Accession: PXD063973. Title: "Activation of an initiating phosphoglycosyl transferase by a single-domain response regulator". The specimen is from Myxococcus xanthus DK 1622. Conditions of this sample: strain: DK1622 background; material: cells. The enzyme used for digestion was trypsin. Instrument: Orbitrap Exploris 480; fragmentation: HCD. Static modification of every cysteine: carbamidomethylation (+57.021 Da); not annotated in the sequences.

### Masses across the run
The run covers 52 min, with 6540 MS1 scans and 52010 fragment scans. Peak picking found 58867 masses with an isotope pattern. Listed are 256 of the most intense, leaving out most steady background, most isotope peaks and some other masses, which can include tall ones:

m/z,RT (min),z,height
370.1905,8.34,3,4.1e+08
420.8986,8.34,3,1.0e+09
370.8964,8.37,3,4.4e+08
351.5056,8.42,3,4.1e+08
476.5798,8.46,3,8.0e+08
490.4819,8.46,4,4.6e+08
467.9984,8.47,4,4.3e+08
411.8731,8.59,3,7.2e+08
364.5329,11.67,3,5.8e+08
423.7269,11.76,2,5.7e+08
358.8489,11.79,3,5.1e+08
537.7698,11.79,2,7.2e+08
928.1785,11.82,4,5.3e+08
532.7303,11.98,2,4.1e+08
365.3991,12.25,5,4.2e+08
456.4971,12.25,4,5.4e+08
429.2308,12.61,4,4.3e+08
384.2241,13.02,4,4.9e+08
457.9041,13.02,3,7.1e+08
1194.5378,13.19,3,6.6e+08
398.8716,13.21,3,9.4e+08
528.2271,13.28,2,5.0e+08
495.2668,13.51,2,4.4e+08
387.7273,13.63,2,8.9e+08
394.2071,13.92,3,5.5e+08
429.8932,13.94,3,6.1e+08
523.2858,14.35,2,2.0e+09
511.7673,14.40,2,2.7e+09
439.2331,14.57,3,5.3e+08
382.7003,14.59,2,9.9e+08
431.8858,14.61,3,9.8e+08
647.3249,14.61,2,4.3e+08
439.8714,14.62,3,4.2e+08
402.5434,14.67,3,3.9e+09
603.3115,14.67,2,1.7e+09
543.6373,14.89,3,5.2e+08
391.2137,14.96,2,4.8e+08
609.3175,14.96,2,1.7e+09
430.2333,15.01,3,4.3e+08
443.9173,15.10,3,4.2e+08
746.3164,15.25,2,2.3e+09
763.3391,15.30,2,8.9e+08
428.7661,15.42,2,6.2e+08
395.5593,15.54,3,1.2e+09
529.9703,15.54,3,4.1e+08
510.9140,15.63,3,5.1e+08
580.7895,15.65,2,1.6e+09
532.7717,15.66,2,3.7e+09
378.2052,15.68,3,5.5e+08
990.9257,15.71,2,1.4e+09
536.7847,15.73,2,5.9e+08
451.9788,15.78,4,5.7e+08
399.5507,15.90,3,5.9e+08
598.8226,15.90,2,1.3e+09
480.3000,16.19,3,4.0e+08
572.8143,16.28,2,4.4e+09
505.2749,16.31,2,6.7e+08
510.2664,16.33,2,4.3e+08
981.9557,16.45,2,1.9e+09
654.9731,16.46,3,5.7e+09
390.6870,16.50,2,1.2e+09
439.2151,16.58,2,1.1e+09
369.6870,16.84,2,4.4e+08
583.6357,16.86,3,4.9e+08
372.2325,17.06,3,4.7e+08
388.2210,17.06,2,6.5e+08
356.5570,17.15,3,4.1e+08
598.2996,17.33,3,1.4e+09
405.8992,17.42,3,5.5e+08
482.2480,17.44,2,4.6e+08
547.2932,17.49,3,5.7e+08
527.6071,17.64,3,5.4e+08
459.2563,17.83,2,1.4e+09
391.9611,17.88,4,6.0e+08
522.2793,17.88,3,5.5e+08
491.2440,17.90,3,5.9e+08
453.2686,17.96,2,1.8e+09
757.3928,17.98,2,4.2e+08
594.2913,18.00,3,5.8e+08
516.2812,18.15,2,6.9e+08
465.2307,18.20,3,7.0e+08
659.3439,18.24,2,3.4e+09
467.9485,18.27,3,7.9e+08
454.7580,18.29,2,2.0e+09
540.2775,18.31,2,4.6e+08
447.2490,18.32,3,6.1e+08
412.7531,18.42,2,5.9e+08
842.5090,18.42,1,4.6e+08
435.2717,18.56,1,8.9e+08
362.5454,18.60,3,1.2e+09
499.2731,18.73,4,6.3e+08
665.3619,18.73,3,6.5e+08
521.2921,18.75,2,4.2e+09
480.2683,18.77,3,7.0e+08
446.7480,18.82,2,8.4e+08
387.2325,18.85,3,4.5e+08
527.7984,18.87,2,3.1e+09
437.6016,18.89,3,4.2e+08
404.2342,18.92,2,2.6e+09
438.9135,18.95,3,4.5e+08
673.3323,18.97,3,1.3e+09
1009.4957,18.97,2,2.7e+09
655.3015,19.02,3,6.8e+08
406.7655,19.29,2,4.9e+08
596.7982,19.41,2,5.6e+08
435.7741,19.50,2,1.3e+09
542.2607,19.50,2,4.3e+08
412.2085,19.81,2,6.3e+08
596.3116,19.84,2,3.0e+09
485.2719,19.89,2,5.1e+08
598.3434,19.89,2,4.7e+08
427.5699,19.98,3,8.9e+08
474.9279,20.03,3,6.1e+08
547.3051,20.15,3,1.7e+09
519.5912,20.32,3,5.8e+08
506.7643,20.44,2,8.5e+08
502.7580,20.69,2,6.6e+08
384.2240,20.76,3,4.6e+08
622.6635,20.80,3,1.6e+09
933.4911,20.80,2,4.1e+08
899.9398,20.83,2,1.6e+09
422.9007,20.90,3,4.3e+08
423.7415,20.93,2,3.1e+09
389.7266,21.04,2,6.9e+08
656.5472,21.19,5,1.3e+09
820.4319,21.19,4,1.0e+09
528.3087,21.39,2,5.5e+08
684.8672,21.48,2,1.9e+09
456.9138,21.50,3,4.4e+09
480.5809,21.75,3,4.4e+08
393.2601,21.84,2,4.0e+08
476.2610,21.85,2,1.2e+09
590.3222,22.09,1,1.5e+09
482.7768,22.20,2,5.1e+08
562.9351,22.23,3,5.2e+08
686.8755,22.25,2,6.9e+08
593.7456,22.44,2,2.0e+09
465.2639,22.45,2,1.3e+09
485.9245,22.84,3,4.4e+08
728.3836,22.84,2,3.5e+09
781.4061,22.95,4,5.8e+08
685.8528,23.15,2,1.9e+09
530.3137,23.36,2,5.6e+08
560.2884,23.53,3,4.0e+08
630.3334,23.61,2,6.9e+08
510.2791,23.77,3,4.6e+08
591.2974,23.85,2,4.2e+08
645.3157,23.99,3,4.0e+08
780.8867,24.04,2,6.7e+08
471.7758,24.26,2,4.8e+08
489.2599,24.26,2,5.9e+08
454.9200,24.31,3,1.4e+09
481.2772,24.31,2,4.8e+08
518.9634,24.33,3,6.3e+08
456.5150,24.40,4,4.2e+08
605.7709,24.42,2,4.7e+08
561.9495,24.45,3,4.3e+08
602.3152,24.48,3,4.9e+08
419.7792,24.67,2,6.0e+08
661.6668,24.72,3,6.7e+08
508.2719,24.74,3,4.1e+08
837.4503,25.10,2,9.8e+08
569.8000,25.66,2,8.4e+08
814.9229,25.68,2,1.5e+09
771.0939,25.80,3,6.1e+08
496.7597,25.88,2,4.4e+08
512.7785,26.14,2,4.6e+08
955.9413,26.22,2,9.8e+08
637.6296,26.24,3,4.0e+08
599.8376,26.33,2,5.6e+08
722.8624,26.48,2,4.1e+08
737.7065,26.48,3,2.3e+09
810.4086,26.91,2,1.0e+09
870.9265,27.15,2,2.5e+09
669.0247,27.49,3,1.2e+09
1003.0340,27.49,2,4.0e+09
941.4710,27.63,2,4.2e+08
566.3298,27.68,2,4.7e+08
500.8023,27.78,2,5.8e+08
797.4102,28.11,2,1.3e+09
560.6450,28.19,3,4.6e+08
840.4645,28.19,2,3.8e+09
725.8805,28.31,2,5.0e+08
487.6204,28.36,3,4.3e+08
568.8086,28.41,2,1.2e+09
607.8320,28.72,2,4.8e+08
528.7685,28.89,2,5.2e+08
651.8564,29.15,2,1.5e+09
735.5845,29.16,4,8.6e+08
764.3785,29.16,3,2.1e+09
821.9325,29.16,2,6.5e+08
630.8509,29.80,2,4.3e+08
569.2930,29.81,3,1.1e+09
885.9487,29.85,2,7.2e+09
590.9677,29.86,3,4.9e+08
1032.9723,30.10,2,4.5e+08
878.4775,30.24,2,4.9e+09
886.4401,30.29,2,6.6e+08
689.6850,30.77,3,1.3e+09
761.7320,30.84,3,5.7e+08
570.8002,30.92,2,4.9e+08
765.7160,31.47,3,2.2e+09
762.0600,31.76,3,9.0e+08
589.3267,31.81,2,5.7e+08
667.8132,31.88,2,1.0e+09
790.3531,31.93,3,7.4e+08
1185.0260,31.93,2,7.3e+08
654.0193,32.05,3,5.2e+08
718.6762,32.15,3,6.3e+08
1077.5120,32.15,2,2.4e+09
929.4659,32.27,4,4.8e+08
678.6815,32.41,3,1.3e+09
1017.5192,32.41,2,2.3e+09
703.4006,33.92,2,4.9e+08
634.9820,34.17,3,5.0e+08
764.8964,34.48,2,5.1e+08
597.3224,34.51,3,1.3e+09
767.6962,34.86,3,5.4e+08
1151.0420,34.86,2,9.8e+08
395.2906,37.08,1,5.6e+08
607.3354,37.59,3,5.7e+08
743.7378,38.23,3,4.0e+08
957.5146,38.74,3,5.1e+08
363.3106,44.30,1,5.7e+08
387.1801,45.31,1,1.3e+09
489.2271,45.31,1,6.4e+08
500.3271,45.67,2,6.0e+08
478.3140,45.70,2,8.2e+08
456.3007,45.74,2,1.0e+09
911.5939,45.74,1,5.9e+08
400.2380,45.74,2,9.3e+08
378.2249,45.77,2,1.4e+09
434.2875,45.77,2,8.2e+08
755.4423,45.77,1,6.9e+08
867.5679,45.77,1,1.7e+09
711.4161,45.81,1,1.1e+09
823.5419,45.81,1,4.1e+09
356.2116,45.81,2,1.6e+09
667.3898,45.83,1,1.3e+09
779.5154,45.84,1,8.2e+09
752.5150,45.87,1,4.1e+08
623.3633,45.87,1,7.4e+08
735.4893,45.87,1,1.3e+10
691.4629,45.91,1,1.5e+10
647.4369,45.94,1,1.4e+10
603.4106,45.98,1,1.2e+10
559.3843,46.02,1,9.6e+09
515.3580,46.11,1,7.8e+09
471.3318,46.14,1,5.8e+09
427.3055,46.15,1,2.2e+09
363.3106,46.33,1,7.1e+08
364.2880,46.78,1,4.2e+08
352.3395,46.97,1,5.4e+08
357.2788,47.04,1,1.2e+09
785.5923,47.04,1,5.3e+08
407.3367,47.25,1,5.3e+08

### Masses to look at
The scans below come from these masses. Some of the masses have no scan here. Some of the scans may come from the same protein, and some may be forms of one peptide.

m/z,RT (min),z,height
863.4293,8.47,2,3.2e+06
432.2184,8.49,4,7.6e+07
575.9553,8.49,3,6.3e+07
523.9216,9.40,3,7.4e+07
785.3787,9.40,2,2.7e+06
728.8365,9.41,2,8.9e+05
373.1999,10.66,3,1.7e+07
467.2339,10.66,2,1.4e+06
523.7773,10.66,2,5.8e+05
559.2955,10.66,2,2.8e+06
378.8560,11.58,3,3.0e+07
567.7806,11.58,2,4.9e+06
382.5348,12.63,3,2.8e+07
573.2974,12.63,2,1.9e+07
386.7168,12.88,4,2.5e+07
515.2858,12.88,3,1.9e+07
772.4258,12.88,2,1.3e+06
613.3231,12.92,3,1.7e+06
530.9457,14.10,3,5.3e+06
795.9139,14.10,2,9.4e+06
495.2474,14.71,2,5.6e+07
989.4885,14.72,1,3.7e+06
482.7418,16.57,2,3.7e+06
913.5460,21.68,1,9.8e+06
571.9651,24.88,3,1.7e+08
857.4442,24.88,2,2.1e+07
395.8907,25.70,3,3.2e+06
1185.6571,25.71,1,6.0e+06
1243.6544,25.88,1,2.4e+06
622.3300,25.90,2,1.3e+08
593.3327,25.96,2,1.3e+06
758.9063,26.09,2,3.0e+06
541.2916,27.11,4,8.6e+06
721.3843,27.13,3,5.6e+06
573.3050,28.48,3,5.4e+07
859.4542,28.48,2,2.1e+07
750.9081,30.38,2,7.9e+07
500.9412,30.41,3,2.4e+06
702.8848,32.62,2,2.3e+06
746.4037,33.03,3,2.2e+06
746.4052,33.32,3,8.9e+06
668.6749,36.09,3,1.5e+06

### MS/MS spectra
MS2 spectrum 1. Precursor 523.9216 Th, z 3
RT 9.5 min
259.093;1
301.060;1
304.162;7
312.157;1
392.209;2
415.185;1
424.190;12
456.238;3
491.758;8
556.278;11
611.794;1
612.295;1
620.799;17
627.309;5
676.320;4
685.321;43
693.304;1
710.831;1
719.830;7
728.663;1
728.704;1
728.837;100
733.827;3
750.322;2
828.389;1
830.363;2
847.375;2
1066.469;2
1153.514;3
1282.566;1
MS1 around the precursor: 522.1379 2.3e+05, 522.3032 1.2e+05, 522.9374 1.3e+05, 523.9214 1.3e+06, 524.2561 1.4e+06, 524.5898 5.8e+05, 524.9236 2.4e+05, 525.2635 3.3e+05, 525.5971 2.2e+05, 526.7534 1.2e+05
ID: ISEEEAQRPPEER (confidence 0.99)
Assignments:
m/z 259.093: internal EE
m/z 304.162: y2
m/z 312.157: b3-H2O
m/z 392.209: y6²⁺
m/z 456.238: y7²⁺
m/z 491.758: y8²⁺
m/z 556.278: y9²⁺
m/z 611.794: y10-H2O²⁺
m/z 612.295: y10-H2O²⁺ M+1
m/z 620.799: y10²⁺
m/z 627.309: y5
m/z 676.320: y11-H2O²⁺
m/z 685.321: y11²⁺
m/z 719.830: y12-H2O²⁺
m/z 728.837: y12²⁺

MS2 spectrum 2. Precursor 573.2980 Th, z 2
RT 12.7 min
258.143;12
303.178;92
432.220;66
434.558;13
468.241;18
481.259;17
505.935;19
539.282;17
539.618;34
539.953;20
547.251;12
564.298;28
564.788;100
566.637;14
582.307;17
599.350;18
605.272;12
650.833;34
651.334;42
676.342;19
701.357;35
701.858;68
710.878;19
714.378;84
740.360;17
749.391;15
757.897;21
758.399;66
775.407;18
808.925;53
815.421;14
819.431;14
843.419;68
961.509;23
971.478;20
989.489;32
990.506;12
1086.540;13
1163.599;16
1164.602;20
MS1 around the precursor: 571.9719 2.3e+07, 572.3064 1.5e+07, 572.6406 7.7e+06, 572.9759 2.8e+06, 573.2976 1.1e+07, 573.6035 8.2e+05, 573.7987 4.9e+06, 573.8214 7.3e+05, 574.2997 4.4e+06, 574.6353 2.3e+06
ID: RSLLEDEQR (confidence 0.99)
Assignments:
m/z 303.178: y2
m/z 432.220: y3
m/z 547.251: y4
m/z 564.298: precursor-H2O²⁺
m/z 564.788: precursor-NH3²⁺
m/z 599.350: b5
m/z 714.378: b6
m/z 815.421: a7
m/z 843.419: b7
m/z 971.478: b8
m/z 989.489: y8

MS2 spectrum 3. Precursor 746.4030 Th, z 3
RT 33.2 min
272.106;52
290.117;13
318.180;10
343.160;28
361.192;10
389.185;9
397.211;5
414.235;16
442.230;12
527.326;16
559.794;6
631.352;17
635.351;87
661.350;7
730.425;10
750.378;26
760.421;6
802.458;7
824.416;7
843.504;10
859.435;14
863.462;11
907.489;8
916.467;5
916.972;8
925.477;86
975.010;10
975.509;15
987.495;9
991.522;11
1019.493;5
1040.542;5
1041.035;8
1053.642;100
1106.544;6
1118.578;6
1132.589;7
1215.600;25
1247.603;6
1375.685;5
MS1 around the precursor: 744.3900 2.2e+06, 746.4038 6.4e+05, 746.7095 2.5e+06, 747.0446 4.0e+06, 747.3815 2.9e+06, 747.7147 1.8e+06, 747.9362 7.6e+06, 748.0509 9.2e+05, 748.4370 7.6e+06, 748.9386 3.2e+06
ID: VRGTIFQLGADTAFVSVEGAAK (confidence 0.90)
Assignments:
m/z 527.326: b5
m/z 661.350: y7
m/z 760.421: y8
m/z 802.458: b7
m/z 907.489: y9
m/z 975.010: b19²⁺
m/z 975.509: b19²⁺ M+1
m/z 991.522: y20²⁺

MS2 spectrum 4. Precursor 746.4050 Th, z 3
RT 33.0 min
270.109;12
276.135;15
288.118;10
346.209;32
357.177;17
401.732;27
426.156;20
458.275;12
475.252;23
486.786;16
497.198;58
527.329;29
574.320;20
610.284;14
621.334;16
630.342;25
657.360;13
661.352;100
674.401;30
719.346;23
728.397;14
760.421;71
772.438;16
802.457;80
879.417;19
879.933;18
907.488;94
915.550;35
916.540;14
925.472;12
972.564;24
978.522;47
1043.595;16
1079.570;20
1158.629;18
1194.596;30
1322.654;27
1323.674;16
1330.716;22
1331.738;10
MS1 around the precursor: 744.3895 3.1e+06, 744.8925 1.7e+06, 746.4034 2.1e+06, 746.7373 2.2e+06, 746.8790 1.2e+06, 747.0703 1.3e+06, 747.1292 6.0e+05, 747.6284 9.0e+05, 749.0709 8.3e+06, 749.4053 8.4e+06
Same precursor as scan 3 and at about the same time. Recurring here: scan 3's b5, b7, y7, y8 and y9.
ID: VRGTIFQLGADTAFVSVEGAAK (confidence 0.99)
Assignments:
m/z 270.109: internal ADT-H2O
m/z 276.135: internal FQ
m/z 288.118: internal ADT
m/z 346.209: y4
m/z 357.177: internal LGAD
m/z 401.732: b7²⁺
m/z 458.275: b8²⁺
m/z 475.252: y5
m/z 486.786: b9²⁺
m/z 527.329: b5
m/z 574.320: y6
m/z 621.334: b12-H2O²⁺
m/z 630.342: b12²⁺
m/z 661.352: y7
m/z 674.401: b6
m/z 760.421: y8
m/z 802.457: b7
m/z 907.488: y9
m/z 915.550: b8
m/z 972.564: b9
m/z 978.522: y10
m/z 1043.595: b10
m/z 1079.570: y11
m/z 1158.629: b11
m/z 1194.596: y12
m/z 1322.654: y14
m/z 1330.716: b13

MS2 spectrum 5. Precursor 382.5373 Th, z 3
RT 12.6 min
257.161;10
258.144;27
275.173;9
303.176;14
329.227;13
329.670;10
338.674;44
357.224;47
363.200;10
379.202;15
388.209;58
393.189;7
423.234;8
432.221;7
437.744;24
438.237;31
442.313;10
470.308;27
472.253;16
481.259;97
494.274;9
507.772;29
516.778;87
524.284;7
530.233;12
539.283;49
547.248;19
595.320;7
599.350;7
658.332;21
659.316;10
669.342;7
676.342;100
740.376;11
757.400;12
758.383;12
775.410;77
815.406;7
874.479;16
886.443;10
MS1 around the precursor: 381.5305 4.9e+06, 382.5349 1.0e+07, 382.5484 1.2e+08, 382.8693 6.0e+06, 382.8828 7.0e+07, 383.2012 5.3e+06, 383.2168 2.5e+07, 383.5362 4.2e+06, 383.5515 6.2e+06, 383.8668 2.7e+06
The same neutral mass as scan 2, in a different charge state and at about the same time. Recurring here: scan 2's b5, y2, y3 and y4.
ID: RSLLEDEQR (confidence 0.90)
Assignments:
m/z 303.176: y2
m/z 329.227: a3
m/z 357.224: b3
m/z 432.221: y3
m/z 442.313: a4
m/z 470.308: b4
m/z 547.248: y4
m/z 599.350: b5

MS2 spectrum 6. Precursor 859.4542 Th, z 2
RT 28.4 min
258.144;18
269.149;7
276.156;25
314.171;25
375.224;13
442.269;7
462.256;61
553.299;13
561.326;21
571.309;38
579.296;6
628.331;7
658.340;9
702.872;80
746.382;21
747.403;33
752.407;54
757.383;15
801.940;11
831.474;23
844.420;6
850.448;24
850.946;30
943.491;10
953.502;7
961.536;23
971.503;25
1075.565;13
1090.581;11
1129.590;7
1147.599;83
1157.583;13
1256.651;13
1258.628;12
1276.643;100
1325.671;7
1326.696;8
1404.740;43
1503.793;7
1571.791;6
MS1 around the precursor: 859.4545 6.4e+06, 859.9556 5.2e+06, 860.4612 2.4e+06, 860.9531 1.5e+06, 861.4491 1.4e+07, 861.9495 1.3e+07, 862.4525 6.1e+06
ID: DVVKEGETIWVSVEK (confidence 0.99)
Assignments:
m/z 258.144: y2-H2O
m/z 276.156: y2
m/z 314.171: b3
m/z 375.224: y3
m/z 442.269: b4
m/z 462.256: y4
m/z 553.299: b5-H2O
m/z 561.326: y5
m/z 571.309: b5
m/z 579.296: b10²⁺
m/z 628.331: b6
m/z 702.872: y12²⁺
m/z 747.403: y6
m/z 752.407: y13²⁺
m/z 801.940: y14²⁺
m/z 850.448: precursor-H2O²⁺
m/z 850.946: precursor-NH3²⁺
m/z 953.502: b9-H2O
m/z 961.536: y8
m/z 971.503: b9
m/z 1090.581: y9
m/z 1129.590: y10-H2O
m/z 1147.599: y10
m/z 1157.583: b10
m/z 1256.651: b11
m/z 1258.628: y11-H2O
m/z 1276.643: y11
m/z 1325.671: b12-H2O
m/z 1404.740: y12
m/z 1503.793: y13
m/z 1571.791: b14

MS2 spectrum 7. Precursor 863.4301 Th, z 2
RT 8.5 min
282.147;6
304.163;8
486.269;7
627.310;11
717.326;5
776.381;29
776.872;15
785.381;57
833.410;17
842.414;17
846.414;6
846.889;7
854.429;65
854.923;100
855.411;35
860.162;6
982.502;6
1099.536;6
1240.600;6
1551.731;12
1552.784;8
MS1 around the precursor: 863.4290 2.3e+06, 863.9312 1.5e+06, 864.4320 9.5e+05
ID: RISEEEAQRPPEER (confidence 0.90)
Assignments:
m/z 304.163: y2
m/z 486.269: b4
m/z 627.310: y5
m/z 776.381: b13²⁺
m/z 776.872: y13-NH3²⁺
m/z 785.381: y13²⁺
m/z 854.429: precursor-H2O²⁺
m/z 854.923: precursor-NH3²⁺
m/z 982.502: y8
m/z 1099.536: b9
m/z 1240.600: y10
m/z 1551.731: b13

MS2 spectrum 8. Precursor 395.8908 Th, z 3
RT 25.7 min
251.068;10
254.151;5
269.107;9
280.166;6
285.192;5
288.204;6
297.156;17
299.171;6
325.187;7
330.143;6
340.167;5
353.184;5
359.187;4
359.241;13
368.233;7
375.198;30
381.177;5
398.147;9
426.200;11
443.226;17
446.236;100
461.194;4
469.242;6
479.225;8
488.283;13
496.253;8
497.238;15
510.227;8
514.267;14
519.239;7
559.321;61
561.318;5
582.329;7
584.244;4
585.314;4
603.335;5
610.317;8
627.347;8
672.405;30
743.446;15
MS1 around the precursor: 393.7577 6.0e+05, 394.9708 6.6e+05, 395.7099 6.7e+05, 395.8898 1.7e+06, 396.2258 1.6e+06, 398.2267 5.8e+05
ID: GSANLALLAEAR (confidence 0.99)
Assignments:
m/z 280.166: y5²⁺
m/z 299.171: internal ANL
m/z 330.143: b4
m/z 375.198: y3
m/z 426.200: b5-NH3
m/z 443.226: b5
m/z 446.236: y4
m/z 496.253: b6-H2O
m/z 497.238: b6-NH3
m/z 514.267: b6
m/z 559.321: y5
m/z 610.317: b7-NH3
m/z 627.347: b7
m/z 672.405: y6
m/z 743.446: y7

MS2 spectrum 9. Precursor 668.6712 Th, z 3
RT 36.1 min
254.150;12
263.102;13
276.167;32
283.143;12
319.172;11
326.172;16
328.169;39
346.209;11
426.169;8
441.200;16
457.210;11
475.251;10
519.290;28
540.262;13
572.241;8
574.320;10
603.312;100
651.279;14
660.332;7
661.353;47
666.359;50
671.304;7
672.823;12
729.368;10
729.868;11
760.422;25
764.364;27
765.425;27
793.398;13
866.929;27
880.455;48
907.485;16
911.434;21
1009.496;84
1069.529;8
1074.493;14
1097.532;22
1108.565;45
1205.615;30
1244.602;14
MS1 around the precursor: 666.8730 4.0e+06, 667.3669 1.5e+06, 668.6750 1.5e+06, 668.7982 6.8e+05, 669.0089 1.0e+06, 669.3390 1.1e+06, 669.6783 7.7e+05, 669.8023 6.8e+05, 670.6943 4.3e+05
Against scan 3, this peptide measures about 233.20 Da lighter. Recurring here: that scan's y7, y8 and y9.
ID: GTIFQLGADTAFVSVEGAAK and a sodium ion in place of a proton (+21.982 Da), position not fixed by the fragments (confidence 0.90)
Assignments:
m/z 254.150: b3-H2O
m/z 346.209: y4
m/z 475.251: y5
m/z 574.320: y6
m/z 661.353: y7
m/z 672.823: y14²⁺
m/z 729.368: y15²⁺
m/z 729.868: y15²⁺ M+1
m/z 760.422: y8
m/z 793.398: y16²⁺
m/z 866.929: y17²⁺
m/z 907.485: y9
m/z 1069.529: a11
m/z 1097.532: b11
m/z 1244.602: b12

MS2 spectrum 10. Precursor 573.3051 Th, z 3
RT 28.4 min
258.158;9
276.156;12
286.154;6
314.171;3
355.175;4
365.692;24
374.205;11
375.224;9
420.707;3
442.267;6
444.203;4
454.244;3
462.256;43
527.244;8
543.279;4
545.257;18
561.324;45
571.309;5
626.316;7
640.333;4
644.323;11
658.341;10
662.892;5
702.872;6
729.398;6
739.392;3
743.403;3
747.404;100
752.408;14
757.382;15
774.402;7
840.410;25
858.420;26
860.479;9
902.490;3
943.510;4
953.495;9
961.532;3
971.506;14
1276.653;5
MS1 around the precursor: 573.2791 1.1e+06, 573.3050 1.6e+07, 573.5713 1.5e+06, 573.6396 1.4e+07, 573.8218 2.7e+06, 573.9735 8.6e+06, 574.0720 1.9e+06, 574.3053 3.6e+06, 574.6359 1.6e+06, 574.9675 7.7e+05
The same neutral mass as scan 6, at another charge and at about the same time. The peaks in common include that scan's y3, y4, y5, y6, y8, y11, y12²⁺ and y13²⁺.
ID: DVVKEGETIWVSVEK (confidence 0.99)
Assignments:
m/z 276.156: y2
m/z 286.154: internal WV
m/z 314.171: b3
m/z 365.692: y6-NH3²⁺
m/z 374.205: y6²⁺
m/z 375.224: y3
m/z 420.707: b8-H2O²⁺
m/z 442.267: b4
m/z 462.256: y4
m/z 561.324: y5
m/z 571.309: b5
m/z 702.872: y12²⁺
m/z 729.398: y6-H2O
m/z 743.403: y13-H2O²⁺
m/z 747.404: y6
m/z 752.408: y13²⁺
m/z 840.410: b8-H2O
m/z 858.420: b8
m/z 943.510: a9
m/z 953.495: b9-H2O
m/z 961.532: y8
m/z 971.506: b9
m/z 1276.653: y11

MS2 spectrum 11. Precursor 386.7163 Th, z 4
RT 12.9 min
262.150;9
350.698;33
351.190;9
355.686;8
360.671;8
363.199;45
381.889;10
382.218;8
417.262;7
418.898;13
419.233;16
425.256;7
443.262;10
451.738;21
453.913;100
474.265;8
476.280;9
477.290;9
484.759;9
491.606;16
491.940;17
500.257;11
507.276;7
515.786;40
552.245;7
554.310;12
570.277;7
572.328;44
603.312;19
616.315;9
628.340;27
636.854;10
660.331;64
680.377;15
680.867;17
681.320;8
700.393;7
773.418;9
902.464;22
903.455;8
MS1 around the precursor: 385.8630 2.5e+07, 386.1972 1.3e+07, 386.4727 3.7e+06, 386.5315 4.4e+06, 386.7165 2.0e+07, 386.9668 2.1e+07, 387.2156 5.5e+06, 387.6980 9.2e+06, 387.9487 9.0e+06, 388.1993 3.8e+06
ID: ALSEIKEGDRLQGK (confidence 0.99)
Assignments:
m/z 381.889: y10³⁺
m/z 382.218: precursor-H2O⁴⁺
m/z 451.738: y8²⁺
m/z 453.913: y12³⁺
m/z 491.606: y13³⁺
m/z 491.940: y13³⁺ M+1
m/z 507.276: y9-NH3²⁺
m/z 515.786: y9²⁺
m/z 572.328: y10²⁺
m/z 628.340: y11-NH3²⁺
m/z 636.854: y11²⁺
m/z 773.418: y7
m/z 902.464: y8

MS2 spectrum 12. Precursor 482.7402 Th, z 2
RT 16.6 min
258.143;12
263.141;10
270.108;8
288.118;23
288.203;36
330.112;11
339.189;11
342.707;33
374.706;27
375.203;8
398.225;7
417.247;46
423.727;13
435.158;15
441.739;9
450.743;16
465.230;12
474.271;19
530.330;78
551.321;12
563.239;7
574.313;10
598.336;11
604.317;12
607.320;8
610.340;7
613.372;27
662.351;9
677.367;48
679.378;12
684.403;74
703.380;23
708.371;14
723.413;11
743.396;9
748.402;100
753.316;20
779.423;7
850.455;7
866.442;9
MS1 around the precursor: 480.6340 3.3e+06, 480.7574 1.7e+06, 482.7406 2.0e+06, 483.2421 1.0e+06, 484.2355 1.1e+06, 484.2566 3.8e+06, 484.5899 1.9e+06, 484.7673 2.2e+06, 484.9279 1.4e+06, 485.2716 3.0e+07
ID: SEAM[Oxidation]IELR (confidence 0.99)
Assignments:
m/z 270.108: b3-H2O
m/z 288.118: b3
m/z 288.203: y2
m/z 339.189: y5²⁺
m/z 342.707: y6-CH4SO²⁺
m/z 374.706: y6²⁺
m/z 417.247: y3
m/z 435.158: b4
m/z 450.743: precursor-CH4SO²⁺
m/z 530.330: y4
m/z 613.372: y5-CH4SO
m/z 677.367: y5
m/z 684.403: y6-CH4SO
m/z 748.402: y6

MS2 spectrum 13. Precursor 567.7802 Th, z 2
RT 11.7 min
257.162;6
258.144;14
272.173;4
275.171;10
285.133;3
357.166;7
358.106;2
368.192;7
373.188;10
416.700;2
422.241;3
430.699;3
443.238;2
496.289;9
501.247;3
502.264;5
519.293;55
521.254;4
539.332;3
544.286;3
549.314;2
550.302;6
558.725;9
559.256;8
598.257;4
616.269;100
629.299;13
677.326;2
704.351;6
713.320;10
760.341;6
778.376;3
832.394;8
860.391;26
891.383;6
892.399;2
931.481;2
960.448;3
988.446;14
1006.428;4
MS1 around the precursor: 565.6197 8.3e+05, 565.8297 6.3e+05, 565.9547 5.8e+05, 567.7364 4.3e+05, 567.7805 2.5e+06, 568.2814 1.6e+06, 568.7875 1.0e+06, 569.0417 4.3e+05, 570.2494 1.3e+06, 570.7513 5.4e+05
ID: SRQEDPFQK (confidence 0.99)
Assignments:
m/z 257.162: y2-H2O
m/z 258.144: y2-NH3
m/z 275.171: y2
m/z 357.166: b6²⁺
m/z 373.188: internal PFQ
m/z 422.241: y3
m/z 430.699: b7²⁺
m/z 501.247: b4
m/z 502.264: y4-NH3
m/z 519.293: y4
m/z 598.257: b5-H2O
m/z 616.269: b5
m/z 713.320: b6
m/z 832.394: a7
m/z 860.391: b7
m/z 988.446: b8

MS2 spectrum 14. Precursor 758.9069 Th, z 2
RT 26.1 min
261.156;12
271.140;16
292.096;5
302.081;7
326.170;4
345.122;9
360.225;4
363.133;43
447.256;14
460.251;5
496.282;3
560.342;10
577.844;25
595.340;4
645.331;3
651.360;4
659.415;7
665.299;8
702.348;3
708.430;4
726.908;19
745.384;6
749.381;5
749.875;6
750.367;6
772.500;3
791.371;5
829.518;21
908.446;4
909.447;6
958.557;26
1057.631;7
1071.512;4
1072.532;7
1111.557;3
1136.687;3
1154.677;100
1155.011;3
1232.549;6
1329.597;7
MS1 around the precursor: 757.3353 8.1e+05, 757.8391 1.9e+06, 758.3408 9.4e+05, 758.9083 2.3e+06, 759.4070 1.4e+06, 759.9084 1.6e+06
ID: ASGM[Oxidation]PVEGLVLSVNK (confidence 0.99)
Assignments:
m/z 261.156: y2
m/z 292.096: internal SGM[Oxidation]
m/z 326.170: internal PVE
m/z 345.122: b4-H2O
m/z 360.225: y3
m/z 363.133: b4
m/z 447.256: y4
m/z 560.342: y5
m/z 577.844: y11²⁺
m/z 651.360: y12²⁺
m/z 659.415: y6
m/z 726.908: precursor-CH4SO²⁺
m/z 772.500: y7
m/z 829.518: y8
m/z 958.557: y9
m/z 1057.631: y10
m/z 1136.687: y11-H2O
m/z 1154.677: y11

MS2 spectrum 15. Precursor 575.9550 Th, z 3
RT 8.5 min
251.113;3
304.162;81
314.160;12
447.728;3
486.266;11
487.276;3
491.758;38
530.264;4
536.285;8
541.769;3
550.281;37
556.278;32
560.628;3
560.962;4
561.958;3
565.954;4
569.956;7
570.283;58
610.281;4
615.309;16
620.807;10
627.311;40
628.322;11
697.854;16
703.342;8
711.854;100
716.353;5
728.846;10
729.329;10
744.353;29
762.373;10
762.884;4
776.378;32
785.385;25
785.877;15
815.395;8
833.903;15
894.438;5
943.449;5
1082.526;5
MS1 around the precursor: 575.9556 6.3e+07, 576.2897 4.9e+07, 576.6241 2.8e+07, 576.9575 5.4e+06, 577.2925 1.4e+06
The same neutral mass as scan 7, in a different charge state and at about the same time. Recurring here: that scan's b4, b13²⁺, y2, y5 and y13²⁺.
ID: RISEEEAQRPPEER (confidence 0.99)
Assignments:
m/z 304.162: y2
m/z 314.160: y5²⁺
m/z 447.728: y7-NH3²⁺
m/z 486.266: b4
m/z 491.758: y8²⁺
m/z 530.264: y4
m/z 541.769: b9-NH3²⁺
m/z 550.281: b9²⁺
m/z 556.278: y9²⁺
m/z 569.956: precursor-H2O³⁺
m/z 570.283: precursor-NH3³⁺
m/z 610.281: y5-NH3
m/z 615.309: b5
m/z 620.807: y10²⁺
m/z 627.311: y5
m/z 703.342: b12-NH3²⁺
m/z 711.854: b12²⁺
m/z 728.846: y12²⁺
m/z 744.353: b6
m/z 776.378: b13²⁺
m/z 785.385: y13²⁺
m/z 815.395: b7
m/z 894.438: y7-NH3
m/z 943.449: b8
m/z 1082.526: b9-NH3

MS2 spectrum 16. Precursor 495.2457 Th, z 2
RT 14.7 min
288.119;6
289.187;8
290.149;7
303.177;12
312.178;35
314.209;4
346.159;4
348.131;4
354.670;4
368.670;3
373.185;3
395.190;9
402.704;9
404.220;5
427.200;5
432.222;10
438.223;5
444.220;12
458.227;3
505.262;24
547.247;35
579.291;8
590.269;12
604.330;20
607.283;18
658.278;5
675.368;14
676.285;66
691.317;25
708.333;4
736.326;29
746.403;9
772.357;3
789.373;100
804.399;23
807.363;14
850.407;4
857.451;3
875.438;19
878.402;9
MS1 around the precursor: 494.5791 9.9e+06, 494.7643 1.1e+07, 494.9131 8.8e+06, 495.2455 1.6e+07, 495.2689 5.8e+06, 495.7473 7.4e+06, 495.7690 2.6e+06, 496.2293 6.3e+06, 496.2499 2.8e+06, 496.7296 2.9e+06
Compared with scan 2, the neutral mass is about 156.10 Da lighter. The peaks in common include scan 2's y2, y3 and y4.
ID: SLLEDEQR (confidence 0.90)
Assignments:
m/z 303.177: y2
m/z 314.209: b3
m/z 395.190: y6²⁺
m/z 432.222: y3
m/z 547.247: y4
m/z 658.278: y5-H2O
m/z 676.285: y5
m/z 789.373: y6
Probably co-isolated: TRDAYEAAVTDAAK (3+, m/z 494.58): y3 289.187, b3 373.185, b4 444.220, y5 505.262, y6 604.330, b5 607.283, y7 675.368, b6 736.326, y8 746.403, b7 807.363, b8 878.402

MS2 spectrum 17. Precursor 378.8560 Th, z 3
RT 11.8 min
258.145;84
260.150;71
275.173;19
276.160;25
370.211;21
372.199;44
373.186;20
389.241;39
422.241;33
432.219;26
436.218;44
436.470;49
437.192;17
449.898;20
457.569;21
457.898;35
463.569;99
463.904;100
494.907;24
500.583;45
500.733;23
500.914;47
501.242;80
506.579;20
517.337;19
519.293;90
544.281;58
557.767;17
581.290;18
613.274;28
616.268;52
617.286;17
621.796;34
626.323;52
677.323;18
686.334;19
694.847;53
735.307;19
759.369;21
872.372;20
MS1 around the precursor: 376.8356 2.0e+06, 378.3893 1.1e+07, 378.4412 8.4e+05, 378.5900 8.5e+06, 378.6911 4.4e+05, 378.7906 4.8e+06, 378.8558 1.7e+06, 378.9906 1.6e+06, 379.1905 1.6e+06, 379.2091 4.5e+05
The same neutral mass as scan 13, at another charge and at about the same time. Shared peaks include scan 13's b4, b5, y2, y3 and y4.
ID: SRQEDPFQK (confidence 0.99)
Assignments:
m/z 258.145: y2-NH3
m/z 260.150: y4²⁺
m/z 275.173: y2
m/z 372.199: b3
m/z 373.186: internal PFQ
m/z 422.241: y3
m/z 501.242: b4
m/z 519.293: y4
m/z 616.268: b5

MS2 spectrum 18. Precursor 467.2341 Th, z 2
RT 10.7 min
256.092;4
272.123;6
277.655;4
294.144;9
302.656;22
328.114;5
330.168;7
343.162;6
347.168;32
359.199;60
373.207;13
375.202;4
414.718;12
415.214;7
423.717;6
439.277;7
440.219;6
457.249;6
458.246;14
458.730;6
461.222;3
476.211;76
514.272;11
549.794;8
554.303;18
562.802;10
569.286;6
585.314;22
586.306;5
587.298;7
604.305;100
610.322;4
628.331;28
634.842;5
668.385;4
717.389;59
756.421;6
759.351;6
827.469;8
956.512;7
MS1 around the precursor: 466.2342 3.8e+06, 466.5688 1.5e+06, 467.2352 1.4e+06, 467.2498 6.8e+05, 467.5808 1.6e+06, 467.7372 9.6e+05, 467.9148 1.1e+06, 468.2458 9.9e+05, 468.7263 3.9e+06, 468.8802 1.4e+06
ID: SEIKEGDR (confidence 0.99)
Assignments:
m/z 294.144: y5-NH3²⁺
m/z 302.656: y5²⁺
m/z 330.168: b3
m/z 347.168: y3
m/z 359.199: y6²⁺
m/z 414.718: y7-H2O²⁺
m/z 423.717: y7²⁺
m/z 476.211: y4
m/z 587.298: b5
m/z 604.305: y5
m/z 717.389: y6
m/z 759.351: b7

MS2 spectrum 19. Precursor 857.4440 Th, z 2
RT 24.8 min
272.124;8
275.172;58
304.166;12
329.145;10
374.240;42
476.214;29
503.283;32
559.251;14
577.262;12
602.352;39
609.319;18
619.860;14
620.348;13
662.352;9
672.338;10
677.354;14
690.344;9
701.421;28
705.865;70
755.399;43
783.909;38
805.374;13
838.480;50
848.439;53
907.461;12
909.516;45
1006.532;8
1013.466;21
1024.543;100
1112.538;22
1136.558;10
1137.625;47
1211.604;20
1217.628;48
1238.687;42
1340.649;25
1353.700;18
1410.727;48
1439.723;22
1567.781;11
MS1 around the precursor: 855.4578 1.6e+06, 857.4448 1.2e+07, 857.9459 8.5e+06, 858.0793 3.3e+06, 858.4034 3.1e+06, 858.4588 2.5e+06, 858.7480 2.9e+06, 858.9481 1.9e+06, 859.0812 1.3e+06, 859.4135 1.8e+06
ID: FGVGDTIDAHVVEVGAK (confidence 0.99)
Assignments:
m/z 272.124: internal VGD
m/z 275.172: y3
m/z 304.166: b3
m/z 329.145: internal GVGD
m/z 374.240: y4
m/z 476.214: b5
m/z 503.283: y5
m/z 559.251: b6-H2O
m/z 577.262: b6
m/z 602.352: y6
m/z 662.352: a7
m/z 672.338: b7-H2O
m/z 677.354: y13²⁺
m/z 690.344: b7
m/z 701.421: y7
m/z 705.865: y14²⁺
m/z 755.399: y15²⁺
m/z 783.909: y16²⁺
m/z 805.374: b8
m/z 838.480: y8
m/z 848.439: precursor-H2O²⁺
m/z 909.516: y9
m/z 1006.532: y10-H2O
m/z 1013.466: b10
m/z 1024.543: y10
m/z 1112.538: b11
m/z 1137.625: y11
m/z 1211.604: b12
m/z 1340.649: b13
m/z 1353.700: y13
m/z 1410.727: y14
m/z 1439.723: b14
m/z 1567.781: b16

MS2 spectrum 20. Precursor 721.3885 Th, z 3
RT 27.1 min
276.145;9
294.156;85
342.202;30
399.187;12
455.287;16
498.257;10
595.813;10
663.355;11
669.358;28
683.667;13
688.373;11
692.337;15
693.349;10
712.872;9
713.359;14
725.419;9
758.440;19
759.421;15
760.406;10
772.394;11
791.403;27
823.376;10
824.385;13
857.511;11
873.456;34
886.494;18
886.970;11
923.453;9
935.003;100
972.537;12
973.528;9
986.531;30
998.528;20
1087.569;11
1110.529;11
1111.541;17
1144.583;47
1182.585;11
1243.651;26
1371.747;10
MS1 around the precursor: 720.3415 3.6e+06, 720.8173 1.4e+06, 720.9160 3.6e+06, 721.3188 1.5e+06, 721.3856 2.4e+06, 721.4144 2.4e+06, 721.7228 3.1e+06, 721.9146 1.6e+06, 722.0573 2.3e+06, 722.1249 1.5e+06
ID: VGHPSDVVKVGDDVEVEILR (confidence 0.90)
Assignments:
m/z 276.145: b3-H2O
m/z 294.156: b3
m/z 342.202: internal VEI
m/z 399.187: internal PSDV
m/z 455.287: internal VEIL
m/z 498.257: internal PSDVV
m/z 595.813: b12²⁺
m/z 669.358: y18³⁺
m/z 692.337: b7
m/z 758.440: y6
m/z 791.403: b8
m/z 857.511: y7
m/z 935.003: y17²⁺
m/z 972.537: y8
m/z 1087.569: y9
m/z 1144.583: y10
m/z 1243.651: y11
m/z 1371.747: y12

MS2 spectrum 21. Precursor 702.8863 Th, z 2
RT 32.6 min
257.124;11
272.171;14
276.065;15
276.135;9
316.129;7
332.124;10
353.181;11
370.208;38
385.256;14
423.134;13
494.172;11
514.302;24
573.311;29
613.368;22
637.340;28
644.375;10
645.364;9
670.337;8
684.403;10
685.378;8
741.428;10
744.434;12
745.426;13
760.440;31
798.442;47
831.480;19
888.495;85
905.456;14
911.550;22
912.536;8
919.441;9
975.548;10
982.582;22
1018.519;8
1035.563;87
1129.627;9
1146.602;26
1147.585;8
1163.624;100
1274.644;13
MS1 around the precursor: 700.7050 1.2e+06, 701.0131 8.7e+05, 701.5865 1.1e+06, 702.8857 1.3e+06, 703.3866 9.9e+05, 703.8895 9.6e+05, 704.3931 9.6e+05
ID: LQQFGAFVELRP (confidence 0.99)
Assignments:
m/z 257.124: internal QQ
m/z 272.171: y2
m/z 276.135: internal QF
m/z 353.181: b3-NH3
m/z 370.208: b3
m/z 385.256: y3
m/z 514.302: y4
m/z 573.311: y10-H2O²⁺
m/z 613.368: y5
m/z 637.340: y11-H2O²⁺
m/z 645.364: b11²⁺
m/z 760.440: y6
m/z 831.480: y7
m/z 888.495: y8
m/z 1018.519: y9-NH3
m/z 1035.563: y9
m/z 1146.602: y10-NH3
m/z 1163.624: y10
m/z 1274.644: y11-NH3

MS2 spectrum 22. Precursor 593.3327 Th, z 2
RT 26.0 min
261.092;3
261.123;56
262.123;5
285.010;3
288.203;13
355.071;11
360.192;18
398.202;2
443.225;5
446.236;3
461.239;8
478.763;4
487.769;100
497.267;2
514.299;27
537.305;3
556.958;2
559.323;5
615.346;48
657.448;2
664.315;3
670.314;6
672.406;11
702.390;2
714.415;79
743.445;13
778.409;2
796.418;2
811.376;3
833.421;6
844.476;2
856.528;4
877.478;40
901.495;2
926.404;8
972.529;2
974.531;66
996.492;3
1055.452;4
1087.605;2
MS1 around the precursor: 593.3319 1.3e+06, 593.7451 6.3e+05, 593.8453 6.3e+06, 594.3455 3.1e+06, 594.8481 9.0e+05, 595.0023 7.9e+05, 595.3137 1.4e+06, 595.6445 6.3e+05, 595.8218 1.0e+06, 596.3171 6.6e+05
Same neutral mass as scan 8, in a different charge state and at about the same time. Shared peaks include that scan's b5, y4, y5, y6 and y7.
ID: GSANLALLAEAR (confidence 0.90)
Assignments:
m/z 443.225: b5
m/z 446.236: y4
m/z 559.323: y5
m/z 672.406: y6
m/z 743.445: y7
m/z 856.528: y8

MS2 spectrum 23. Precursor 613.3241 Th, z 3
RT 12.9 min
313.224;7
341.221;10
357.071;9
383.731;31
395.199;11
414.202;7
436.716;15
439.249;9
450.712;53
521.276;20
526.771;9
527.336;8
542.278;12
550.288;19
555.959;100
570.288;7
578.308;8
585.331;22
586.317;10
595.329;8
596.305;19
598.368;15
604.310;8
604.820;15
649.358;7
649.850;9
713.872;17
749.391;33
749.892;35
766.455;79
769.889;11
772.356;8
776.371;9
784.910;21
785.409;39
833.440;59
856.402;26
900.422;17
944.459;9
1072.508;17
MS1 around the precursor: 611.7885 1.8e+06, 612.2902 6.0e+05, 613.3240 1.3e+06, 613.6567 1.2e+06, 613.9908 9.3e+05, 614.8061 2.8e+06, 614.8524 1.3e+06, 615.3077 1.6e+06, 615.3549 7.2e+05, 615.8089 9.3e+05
ID: no confident match

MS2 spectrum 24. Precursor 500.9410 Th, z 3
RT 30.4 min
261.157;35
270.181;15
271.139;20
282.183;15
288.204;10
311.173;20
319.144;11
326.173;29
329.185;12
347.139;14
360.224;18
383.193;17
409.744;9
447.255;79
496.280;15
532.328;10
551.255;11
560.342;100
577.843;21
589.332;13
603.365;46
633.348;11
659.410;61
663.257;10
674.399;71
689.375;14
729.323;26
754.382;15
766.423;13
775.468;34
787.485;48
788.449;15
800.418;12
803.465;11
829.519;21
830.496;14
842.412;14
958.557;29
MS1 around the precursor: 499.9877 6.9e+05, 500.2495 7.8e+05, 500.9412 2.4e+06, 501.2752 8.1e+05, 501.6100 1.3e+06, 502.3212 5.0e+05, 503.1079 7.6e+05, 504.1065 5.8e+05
Relative to scan 14, the neutral mass is about 16.00 Da lighter. The peaks in common include that scan's y2, y3, y4, y5, y6, y8, y9 and y11²⁺. Shifted by that mass: scan 14's b4 to 347.139.
ID: ASGMPVEGLVLSVNK (confidence 0.99)
Assignments:
m/z 261.157: y2
m/z 270.181: internal GLV
m/z 319.144: a4
m/z 326.173: internal PVE
m/z 347.139: b4
m/z 360.224: y3
m/z 383.193: internal PVEG
m/z 447.255: y4
m/z 496.280: internal PVEGL
m/z 560.342: y5
m/z 577.843: y11²⁺
m/z 659.410: y6
m/z 729.323: b8
m/z 829.519: y8
m/z 842.412: b9
m/z 958.557: y9

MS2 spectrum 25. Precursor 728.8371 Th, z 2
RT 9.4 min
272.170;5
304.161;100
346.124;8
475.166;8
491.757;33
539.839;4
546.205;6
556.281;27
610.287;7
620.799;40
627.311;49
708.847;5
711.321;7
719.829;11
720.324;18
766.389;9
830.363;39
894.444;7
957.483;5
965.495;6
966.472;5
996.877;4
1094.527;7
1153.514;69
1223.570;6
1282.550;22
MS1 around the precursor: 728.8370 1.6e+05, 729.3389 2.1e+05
Relative to scan 1, this peptide measures about 113.08 Da lighter. The two peak together, so the shorter may have broken off the longer in the ion source. Recurring here: that scan's y2, y5, y8²⁺, y9²⁺ and y10²⁺.
ID: SEEEAQRPPEER (confidence 0.99)
Assignments:
m/z 304.161: y2
m/z 346.124: b3
m/z 475.166: b4
m/z 491.757: y8²⁺
m/z 546.205: b5
m/z 556.281: y9²⁺
m/z 610.287: y5-NH3
m/z 620.799: y10²⁺
m/z 627.311: y5
m/z 719.829: precursor-H2O²⁺
m/z 720.324: precursor-NH3²⁺
m/z 766.389: y6-NH3
m/z 830.363: b7
m/z 894.444: y7-NH3
m/z 1094.527: y9-NH3
m/z 1153.514: b10
m/z 1223.570: y10-NH3
m/z 1282.550: b11

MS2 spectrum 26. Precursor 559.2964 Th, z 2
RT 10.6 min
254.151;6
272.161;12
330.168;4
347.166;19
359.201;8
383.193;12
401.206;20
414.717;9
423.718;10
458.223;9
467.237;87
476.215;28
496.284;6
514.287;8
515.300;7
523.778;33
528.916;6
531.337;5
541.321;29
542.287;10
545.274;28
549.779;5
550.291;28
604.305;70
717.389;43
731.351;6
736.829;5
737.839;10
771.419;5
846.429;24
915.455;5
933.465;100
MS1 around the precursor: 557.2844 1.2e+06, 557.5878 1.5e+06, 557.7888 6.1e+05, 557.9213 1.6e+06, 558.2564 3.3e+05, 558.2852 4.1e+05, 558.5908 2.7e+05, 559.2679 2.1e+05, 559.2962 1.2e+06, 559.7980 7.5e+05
Against scan 18, this peptide measures about 184.12 Da heavier. The two peak together, so the shorter may have broken off the longer in the ion source. Shared peaks include that scan's y3, y4, y5, y6, y6²⁺ and y7²⁺. Moved by the same mass: scan 18's b3 to 514.287 (b5 here), b5 to 771.419 (b7 here).
ID: ALSEIKEGDR (confidence 0.99)
Assignments:
m/z 254.151: b3-H2O
m/z 272.161: b3
m/z 330.168: internal LSE
m/z 347.166: y3
m/z 359.201: y6²⁺
m/z 383.193: b4-H2O
m/z 401.206: b4
m/z 414.717: y7-H2O²⁺
m/z 423.718: y7²⁺
m/z 458.223: y8-H2O²⁺
m/z 467.237: y8²⁺
m/z 476.215: y4
m/z 496.284: b5-H2O
m/z 514.287: b5
m/z 523.778: y9²⁺
m/z 550.291: precursor-H2O²⁺
m/z 604.305: y5
m/z 717.389: y6
m/z 771.419: b7
m/z 846.429: y7
m/z 915.455: y8-H2O
m/z 933.465: y8

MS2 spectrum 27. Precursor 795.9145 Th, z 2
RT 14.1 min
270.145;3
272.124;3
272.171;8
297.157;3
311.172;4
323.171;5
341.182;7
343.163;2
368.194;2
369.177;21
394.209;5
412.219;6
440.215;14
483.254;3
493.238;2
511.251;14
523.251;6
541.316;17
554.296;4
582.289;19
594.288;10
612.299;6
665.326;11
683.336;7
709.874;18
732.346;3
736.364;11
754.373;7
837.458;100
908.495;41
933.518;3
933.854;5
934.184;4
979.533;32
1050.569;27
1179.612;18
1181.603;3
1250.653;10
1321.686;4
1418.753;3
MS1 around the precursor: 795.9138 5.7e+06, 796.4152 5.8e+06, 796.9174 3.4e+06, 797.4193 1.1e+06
ID: TAPAAEAAAPAQPATPR (confidence 0.99)
Assignments:
m/z 270.145: b3
m/z 272.124: internal AAE
m/z 272.171: y2
m/z 297.157: internal PAQ
m/z 311.172: internal APAA
m/z 323.171: b4-H2O
m/z 341.182: b4
m/z 343.163: internal AAEA
m/z 368.194: internal APAQ
m/z 369.177: internal PAAE
m/z 394.209: b5-H2O
m/z 412.219: b5
m/z 440.215: internal PAAEA
m/z 511.251: internal PAAEAA
m/z 523.251: b6-H2O
m/z 594.288: b7-H2O
m/z 612.299: b7
m/z 665.326: b8-H2O
m/z 683.336: b8
m/z 709.874: y15²⁺
m/z 736.364: b9-H2O
m/z 754.373: b9
m/z 837.458: y8
m/z 908.495: y9
m/z 979.533: y10
m/z 1050.569: y11
m/z 1179.612: y12
m/z 1250.653: y13
m/z 1321.686: y14

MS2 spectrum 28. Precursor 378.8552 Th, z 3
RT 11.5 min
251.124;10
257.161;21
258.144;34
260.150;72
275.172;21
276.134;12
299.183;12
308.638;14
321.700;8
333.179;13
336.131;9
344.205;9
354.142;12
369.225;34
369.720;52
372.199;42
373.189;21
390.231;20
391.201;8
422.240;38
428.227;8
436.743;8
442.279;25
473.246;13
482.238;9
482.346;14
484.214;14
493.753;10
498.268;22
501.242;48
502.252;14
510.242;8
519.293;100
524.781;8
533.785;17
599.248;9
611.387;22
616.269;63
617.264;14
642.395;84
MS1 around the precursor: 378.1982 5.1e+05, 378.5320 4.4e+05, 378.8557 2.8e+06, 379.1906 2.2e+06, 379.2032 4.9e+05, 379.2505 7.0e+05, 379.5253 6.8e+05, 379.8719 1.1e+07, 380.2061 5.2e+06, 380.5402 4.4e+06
The same neutral mass as scan 13, at another charge and at about the same time. Shared peaks include scan 13's b4, b5, y2, y3 and y4.
ID: SRQEDPFQK (confidence 0.99)
Assignments:
m/z 251.124: b4²⁺
m/z 257.161: y2-H2O
m/z 258.144: y2-NH3
m/z 260.150: y4²⁺
m/z 275.172: y2
m/z 276.134: internal FQ
m/z 308.638: b5²⁺
m/z 344.205: a3
m/z 372.199: b3
m/z 373.189: internal PFQ
m/z 422.240: y3
m/z 473.246: a4
m/z 484.214: b4-NH3
m/z 501.242: b4
m/z 519.293: y4
m/z 599.248: b5-NH3
m/z 616.269: b5

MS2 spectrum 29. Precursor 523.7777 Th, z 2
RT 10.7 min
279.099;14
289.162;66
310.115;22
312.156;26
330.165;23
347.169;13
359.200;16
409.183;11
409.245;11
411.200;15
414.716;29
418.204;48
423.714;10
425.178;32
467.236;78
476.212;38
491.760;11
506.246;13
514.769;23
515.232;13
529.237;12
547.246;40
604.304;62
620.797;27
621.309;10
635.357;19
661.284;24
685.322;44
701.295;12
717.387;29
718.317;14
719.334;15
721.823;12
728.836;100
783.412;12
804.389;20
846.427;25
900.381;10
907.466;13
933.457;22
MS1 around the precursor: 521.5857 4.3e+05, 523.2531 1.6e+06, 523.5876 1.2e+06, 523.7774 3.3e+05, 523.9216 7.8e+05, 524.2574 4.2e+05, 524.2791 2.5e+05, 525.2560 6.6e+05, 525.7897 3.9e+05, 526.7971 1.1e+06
Relative to scan 26, this peptide measures about 71.04 Da lighter. The two peak together, so the shorter may have broken off the longer in the ion source. Shared peaks include that scan's y4, y5, y6, y6²⁺, y7, y7²⁺, y8 and y8²⁺. Shifted by that mass: that scan's b4 to 330.165 (b3 here).
ID: LSEIKEGDR (confidence 0.99)
Assignments:
m/z 312.156: b3-H2O
m/z 330.165: b3
m/z 347.169: y3
m/z 359.200: y6²⁺
m/z 414.716: y7-H2O²⁺
m/z 423.714: y7²⁺
m/z 467.236: y8²⁺
m/z 476.212: y4
m/z 514.769: precursor-H2O²⁺
m/z 604.304: y5
m/z 717.387: y6
m/z 846.427: y7
m/z 933.457: y8

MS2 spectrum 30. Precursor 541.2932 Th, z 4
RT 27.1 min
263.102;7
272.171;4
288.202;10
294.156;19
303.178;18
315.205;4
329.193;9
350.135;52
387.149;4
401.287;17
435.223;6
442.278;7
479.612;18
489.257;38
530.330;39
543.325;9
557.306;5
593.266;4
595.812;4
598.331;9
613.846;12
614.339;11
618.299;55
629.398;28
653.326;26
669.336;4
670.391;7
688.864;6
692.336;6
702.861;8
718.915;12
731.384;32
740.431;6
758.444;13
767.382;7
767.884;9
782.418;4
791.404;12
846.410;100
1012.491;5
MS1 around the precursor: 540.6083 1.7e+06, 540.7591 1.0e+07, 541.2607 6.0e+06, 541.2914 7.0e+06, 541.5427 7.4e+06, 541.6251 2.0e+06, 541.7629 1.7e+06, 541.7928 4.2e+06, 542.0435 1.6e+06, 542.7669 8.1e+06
Same neutral mass as scan 20, at another charge and at about the same time. The peaks in common include scan 20's b3, b7, b8, b12²⁺ and y6.
ID: VGHPSDVVKVGDDVEVEILR (confidence 0.99)
Assignments:
m/z 288.202: y2
m/z 294.156: b3
m/z 315.205: y5²⁺
m/z 387.149: internal VGDD
m/z 401.287: y3
m/z 530.330: y4
m/z 593.266: b6
m/z 595.812: b12²⁺
m/z 629.398: y5
m/z 653.326: b13²⁺
m/z 692.336: b7
m/z 702.861: b14²⁺
m/z 740.431: y6-H2O
m/z 758.444: y6
m/z 767.382: b15²⁺
m/z 767.884: b15²⁺ M+1
m/z 791.404: b8
Probably co-isolated: SFDIEWGAR (2+, m/z 540.76): y3 303.178, b3 350.135, y4 489.257, y5 618.299, y6 731.384, y7 846.410

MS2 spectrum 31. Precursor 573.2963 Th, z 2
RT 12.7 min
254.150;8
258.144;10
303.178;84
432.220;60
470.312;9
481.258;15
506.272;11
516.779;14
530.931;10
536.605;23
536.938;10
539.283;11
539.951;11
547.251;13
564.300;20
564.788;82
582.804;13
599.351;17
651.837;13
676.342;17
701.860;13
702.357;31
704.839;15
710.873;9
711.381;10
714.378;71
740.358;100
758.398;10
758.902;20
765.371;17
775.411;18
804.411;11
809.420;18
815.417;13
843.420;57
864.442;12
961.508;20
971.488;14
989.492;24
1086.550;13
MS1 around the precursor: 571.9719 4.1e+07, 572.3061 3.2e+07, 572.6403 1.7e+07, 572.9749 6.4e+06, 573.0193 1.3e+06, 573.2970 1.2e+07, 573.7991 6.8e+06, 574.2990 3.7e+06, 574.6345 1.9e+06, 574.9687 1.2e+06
Same precursor as scan 2 and at about the same time. The peaks in common include that scan's b5, b6, b7, b8, y2, y3, y4 and y8.
ID: RSLLEDEQR (confidence 0.99)
Assignments:
m/z 303.178: y2
m/z 432.220: y3
m/z 470.312: b4
m/z 547.251: y4
m/z 564.300: precursor-H2O²⁺
m/z 564.788: precursor-NH3²⁺
m/z 599.351: b5
m/z 714.378: b6
m/z 843.420: b7
m/z 971.488: b8
m/z 989.492: y8

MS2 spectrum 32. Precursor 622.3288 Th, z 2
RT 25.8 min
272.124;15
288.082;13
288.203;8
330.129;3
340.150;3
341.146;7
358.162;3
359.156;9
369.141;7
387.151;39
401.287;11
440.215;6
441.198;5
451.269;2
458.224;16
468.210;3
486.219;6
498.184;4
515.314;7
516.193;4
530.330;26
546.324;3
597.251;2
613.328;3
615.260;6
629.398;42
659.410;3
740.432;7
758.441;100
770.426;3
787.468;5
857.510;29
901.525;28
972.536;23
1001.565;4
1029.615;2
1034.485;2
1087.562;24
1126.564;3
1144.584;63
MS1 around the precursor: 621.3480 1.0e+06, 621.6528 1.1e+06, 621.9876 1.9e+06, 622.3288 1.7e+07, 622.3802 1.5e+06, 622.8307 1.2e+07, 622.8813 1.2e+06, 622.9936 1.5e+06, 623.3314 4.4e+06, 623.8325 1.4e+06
Relative to scan 20, the neutral mass is about 918.50 Da lighter. The peaks in common include scan 20's y6, y7, y8, y9 and y10.
ID: VGDDVEVEILR (confidence 0.99)
Assignments:
m/z 272.124: b3
m/z 288.082: internal GDD
m/z 288.203: y2
m/z 330.129: internal DDV
m/z 340.150: internal EVE-H2O
m/z 358.162: internal EVE
m/z 359.156: a4
m/z 369.141: b4-H2O
m/z 387.151: b4
m/z 401.287: y3
m/z 458.224: a5
m/z 468.210: b5-H2O
m/z 486.219: b5
m/z 530.330: y4
m/z 597.251: b6-H2O
m/z 613.328: precursor-H2O²⁺
m/z 615.260: b6
m/z 629.398: y5
m/z 740.432: y6-H2O
m/z 758.441: y6
m/z 857.510: y7
m/z 972.536: y8
m/z 1087.562: y9
m/z 1126.564: y10-H2O
m/z 1144.584: y10

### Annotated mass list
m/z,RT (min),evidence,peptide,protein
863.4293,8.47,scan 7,RISEEEAQRPPEER,Ribosomal protein S1 family protein (Q1D6H1)
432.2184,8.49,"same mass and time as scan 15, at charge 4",RISEEEAQRPPEER,Ribosomal protein S1 family protein (Q1D6H1)
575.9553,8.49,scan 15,RISEEEAQRPPEER,Ribosomal protein S1 family protein (Q1D6H1)
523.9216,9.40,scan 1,ISEEEAQRPPEER,Ribosomal protein S1 family protein (Q1D6H1)
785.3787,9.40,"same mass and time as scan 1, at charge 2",ISEEEAQRPPEER,Ribosomal protein S1 family protein (Q1D6H1)
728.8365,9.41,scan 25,SEEEAQRPPEER,Ribosomal protein S1 family protein (Q1D6H1)
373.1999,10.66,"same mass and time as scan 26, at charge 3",ALSEIKEGDR,Ribosomal protein S1 family protein (Q1D6H1)
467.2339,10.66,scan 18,SEIKEGDR,Ribosomal protein S1 family protein (Q1D6H1)
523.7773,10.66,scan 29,LSEIKEGDR,Ribosomal protein S1 family protein (Q1D6H1)
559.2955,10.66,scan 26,ALSEIKEGDR,Ribosomal protein S1 family protein (Q1D6H1)
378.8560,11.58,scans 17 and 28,SRQEDPFQK,Ribosomal protein S1 family protein (Q1D6H1)
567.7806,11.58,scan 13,SRQEDPFQK,Ribosomal protein S1 family protein (Q1D6H1)
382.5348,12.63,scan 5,RSLLEDEQR,Ribosomal protein S1 family protein (Q1D6H1)
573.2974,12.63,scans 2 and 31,RSLLEDEQR,Ribosomal protein S1 family protein (Q1D6H1)
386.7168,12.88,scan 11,ALSEIKEGDRLQGK,Ribosomal protein S1 family protein (Q1D6H1)
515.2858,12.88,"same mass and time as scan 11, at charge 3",ALSEIKEGDRLQGK,Ribosomal protein S1 family protein (Q1D6H1)
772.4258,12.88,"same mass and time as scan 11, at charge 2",ALSEIKEGDRLQGK,Ribosomal protein S1 family protein (Q1D6H1)
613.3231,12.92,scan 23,no label,-
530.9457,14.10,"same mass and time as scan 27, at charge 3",TAPAAEAAAPAQPATPR,Ribosomal protein S1 family protein (Q1D6H1)
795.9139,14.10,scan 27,TAPAAEAAAPAQPATPR,Ribosomal protein S1 family protein (Q1D6H1)
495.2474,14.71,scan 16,SLLEDEQR,Ribosomal protein S1 family protein (Q1D6H1)
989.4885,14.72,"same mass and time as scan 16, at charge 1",SLLEDEQR,Ribosomal protein S1 family protein (Q1D6H1)
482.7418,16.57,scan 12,SEAM[Oxidation]IELR,Ribosomal protein S1 family protein (Q1D6H1)
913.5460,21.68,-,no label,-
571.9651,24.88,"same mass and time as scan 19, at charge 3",FGVGDTIDAHVVEVGAK,Ribosomal protein S1 family protein (Q1D6H1)
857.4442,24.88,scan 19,FGVGDTIDAHVVEVGAK,Ribosomal protein S1 family protein (Q1D6H1)
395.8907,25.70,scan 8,GSANLALLAEAR,Ribosomal protein S1 family protein (Q1D6H1)
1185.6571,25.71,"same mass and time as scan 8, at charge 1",GSANLALLAEAR,Ribosomal protein S1 family protein (Q1D6H1)
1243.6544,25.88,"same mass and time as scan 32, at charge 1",VGDDVEVEILR,Ribosomal protein S1 family protein (Q1D6H1)
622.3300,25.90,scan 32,VGDDVEVEILR,Ribosomal protein S1 family protein (Q1D6H1)
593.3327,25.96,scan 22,GSANLALLAEAR,Ribosomal protein S1 family protein (Q1D6H1)
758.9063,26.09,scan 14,ASGM[Oxidation]PVEGLVLSVNK,Ribosomal protein S1 family protein (Q1D6H1)
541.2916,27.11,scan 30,VGHPSDVVKVGDDVEVEILR,Ribosomal protein S1 family protein (Q1D6H1)
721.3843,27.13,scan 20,VGHPSDVVKVGDDVEVEILR,Ribosomal protein S1 family protein (Q1D6H1)
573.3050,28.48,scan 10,DVVKEGETIWVSVEK,Ribosomal protein S1 family protein (Q1D6H1)
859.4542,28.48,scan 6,DVVKEGETIWVSVEK,Ribosomal protein S1 family protein (Q1D6H1)
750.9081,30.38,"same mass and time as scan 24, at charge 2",ASGMPVEGLVLSVNK,Ribosomal protein S1 family protein (Q1D6H1)
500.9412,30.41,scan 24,ASGMPVEGLVLSVNK,Ribosomal protein S1 family protein (Q1D6H1)
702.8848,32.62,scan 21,LQQFGAFVELRP,Ribosomal protein S1 family protein (Q1D6H1)
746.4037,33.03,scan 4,VRGTIFQLGADTAFVSVEGAAK,Ribosomal protein S1 family protein (Q1D6H1)
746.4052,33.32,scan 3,VRGTIFQLGADTAFVSVEGAAK,Ribosomal protein S1 family protein (Q1D6H1)
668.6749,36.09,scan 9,"GTIFQLGADTAFVSVEGAAK plus a sodium ion in place of a proton (+21.982 Da), site not determined",Ribosomal protein S1 family protein (Q1D6H1)

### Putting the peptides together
- Scans 1, 2, 3, 4, 5, 6, 7, 8, 9, 10, 11, 12, 13, 14, 15, 16, 17, 18, 19, 20, 21, 22, 24, 25, 26, 27, 28, 29, 30, 31 and 32: 21 peptides of Ribosomal protein S1 family protein (MXAN_3559, Q1D6H1). These scans cover residues 78-107, 118-134, 145-171, 223-231, 280-299, 323-345, 349-360, 381-395 and 407-437 of its 548 residues.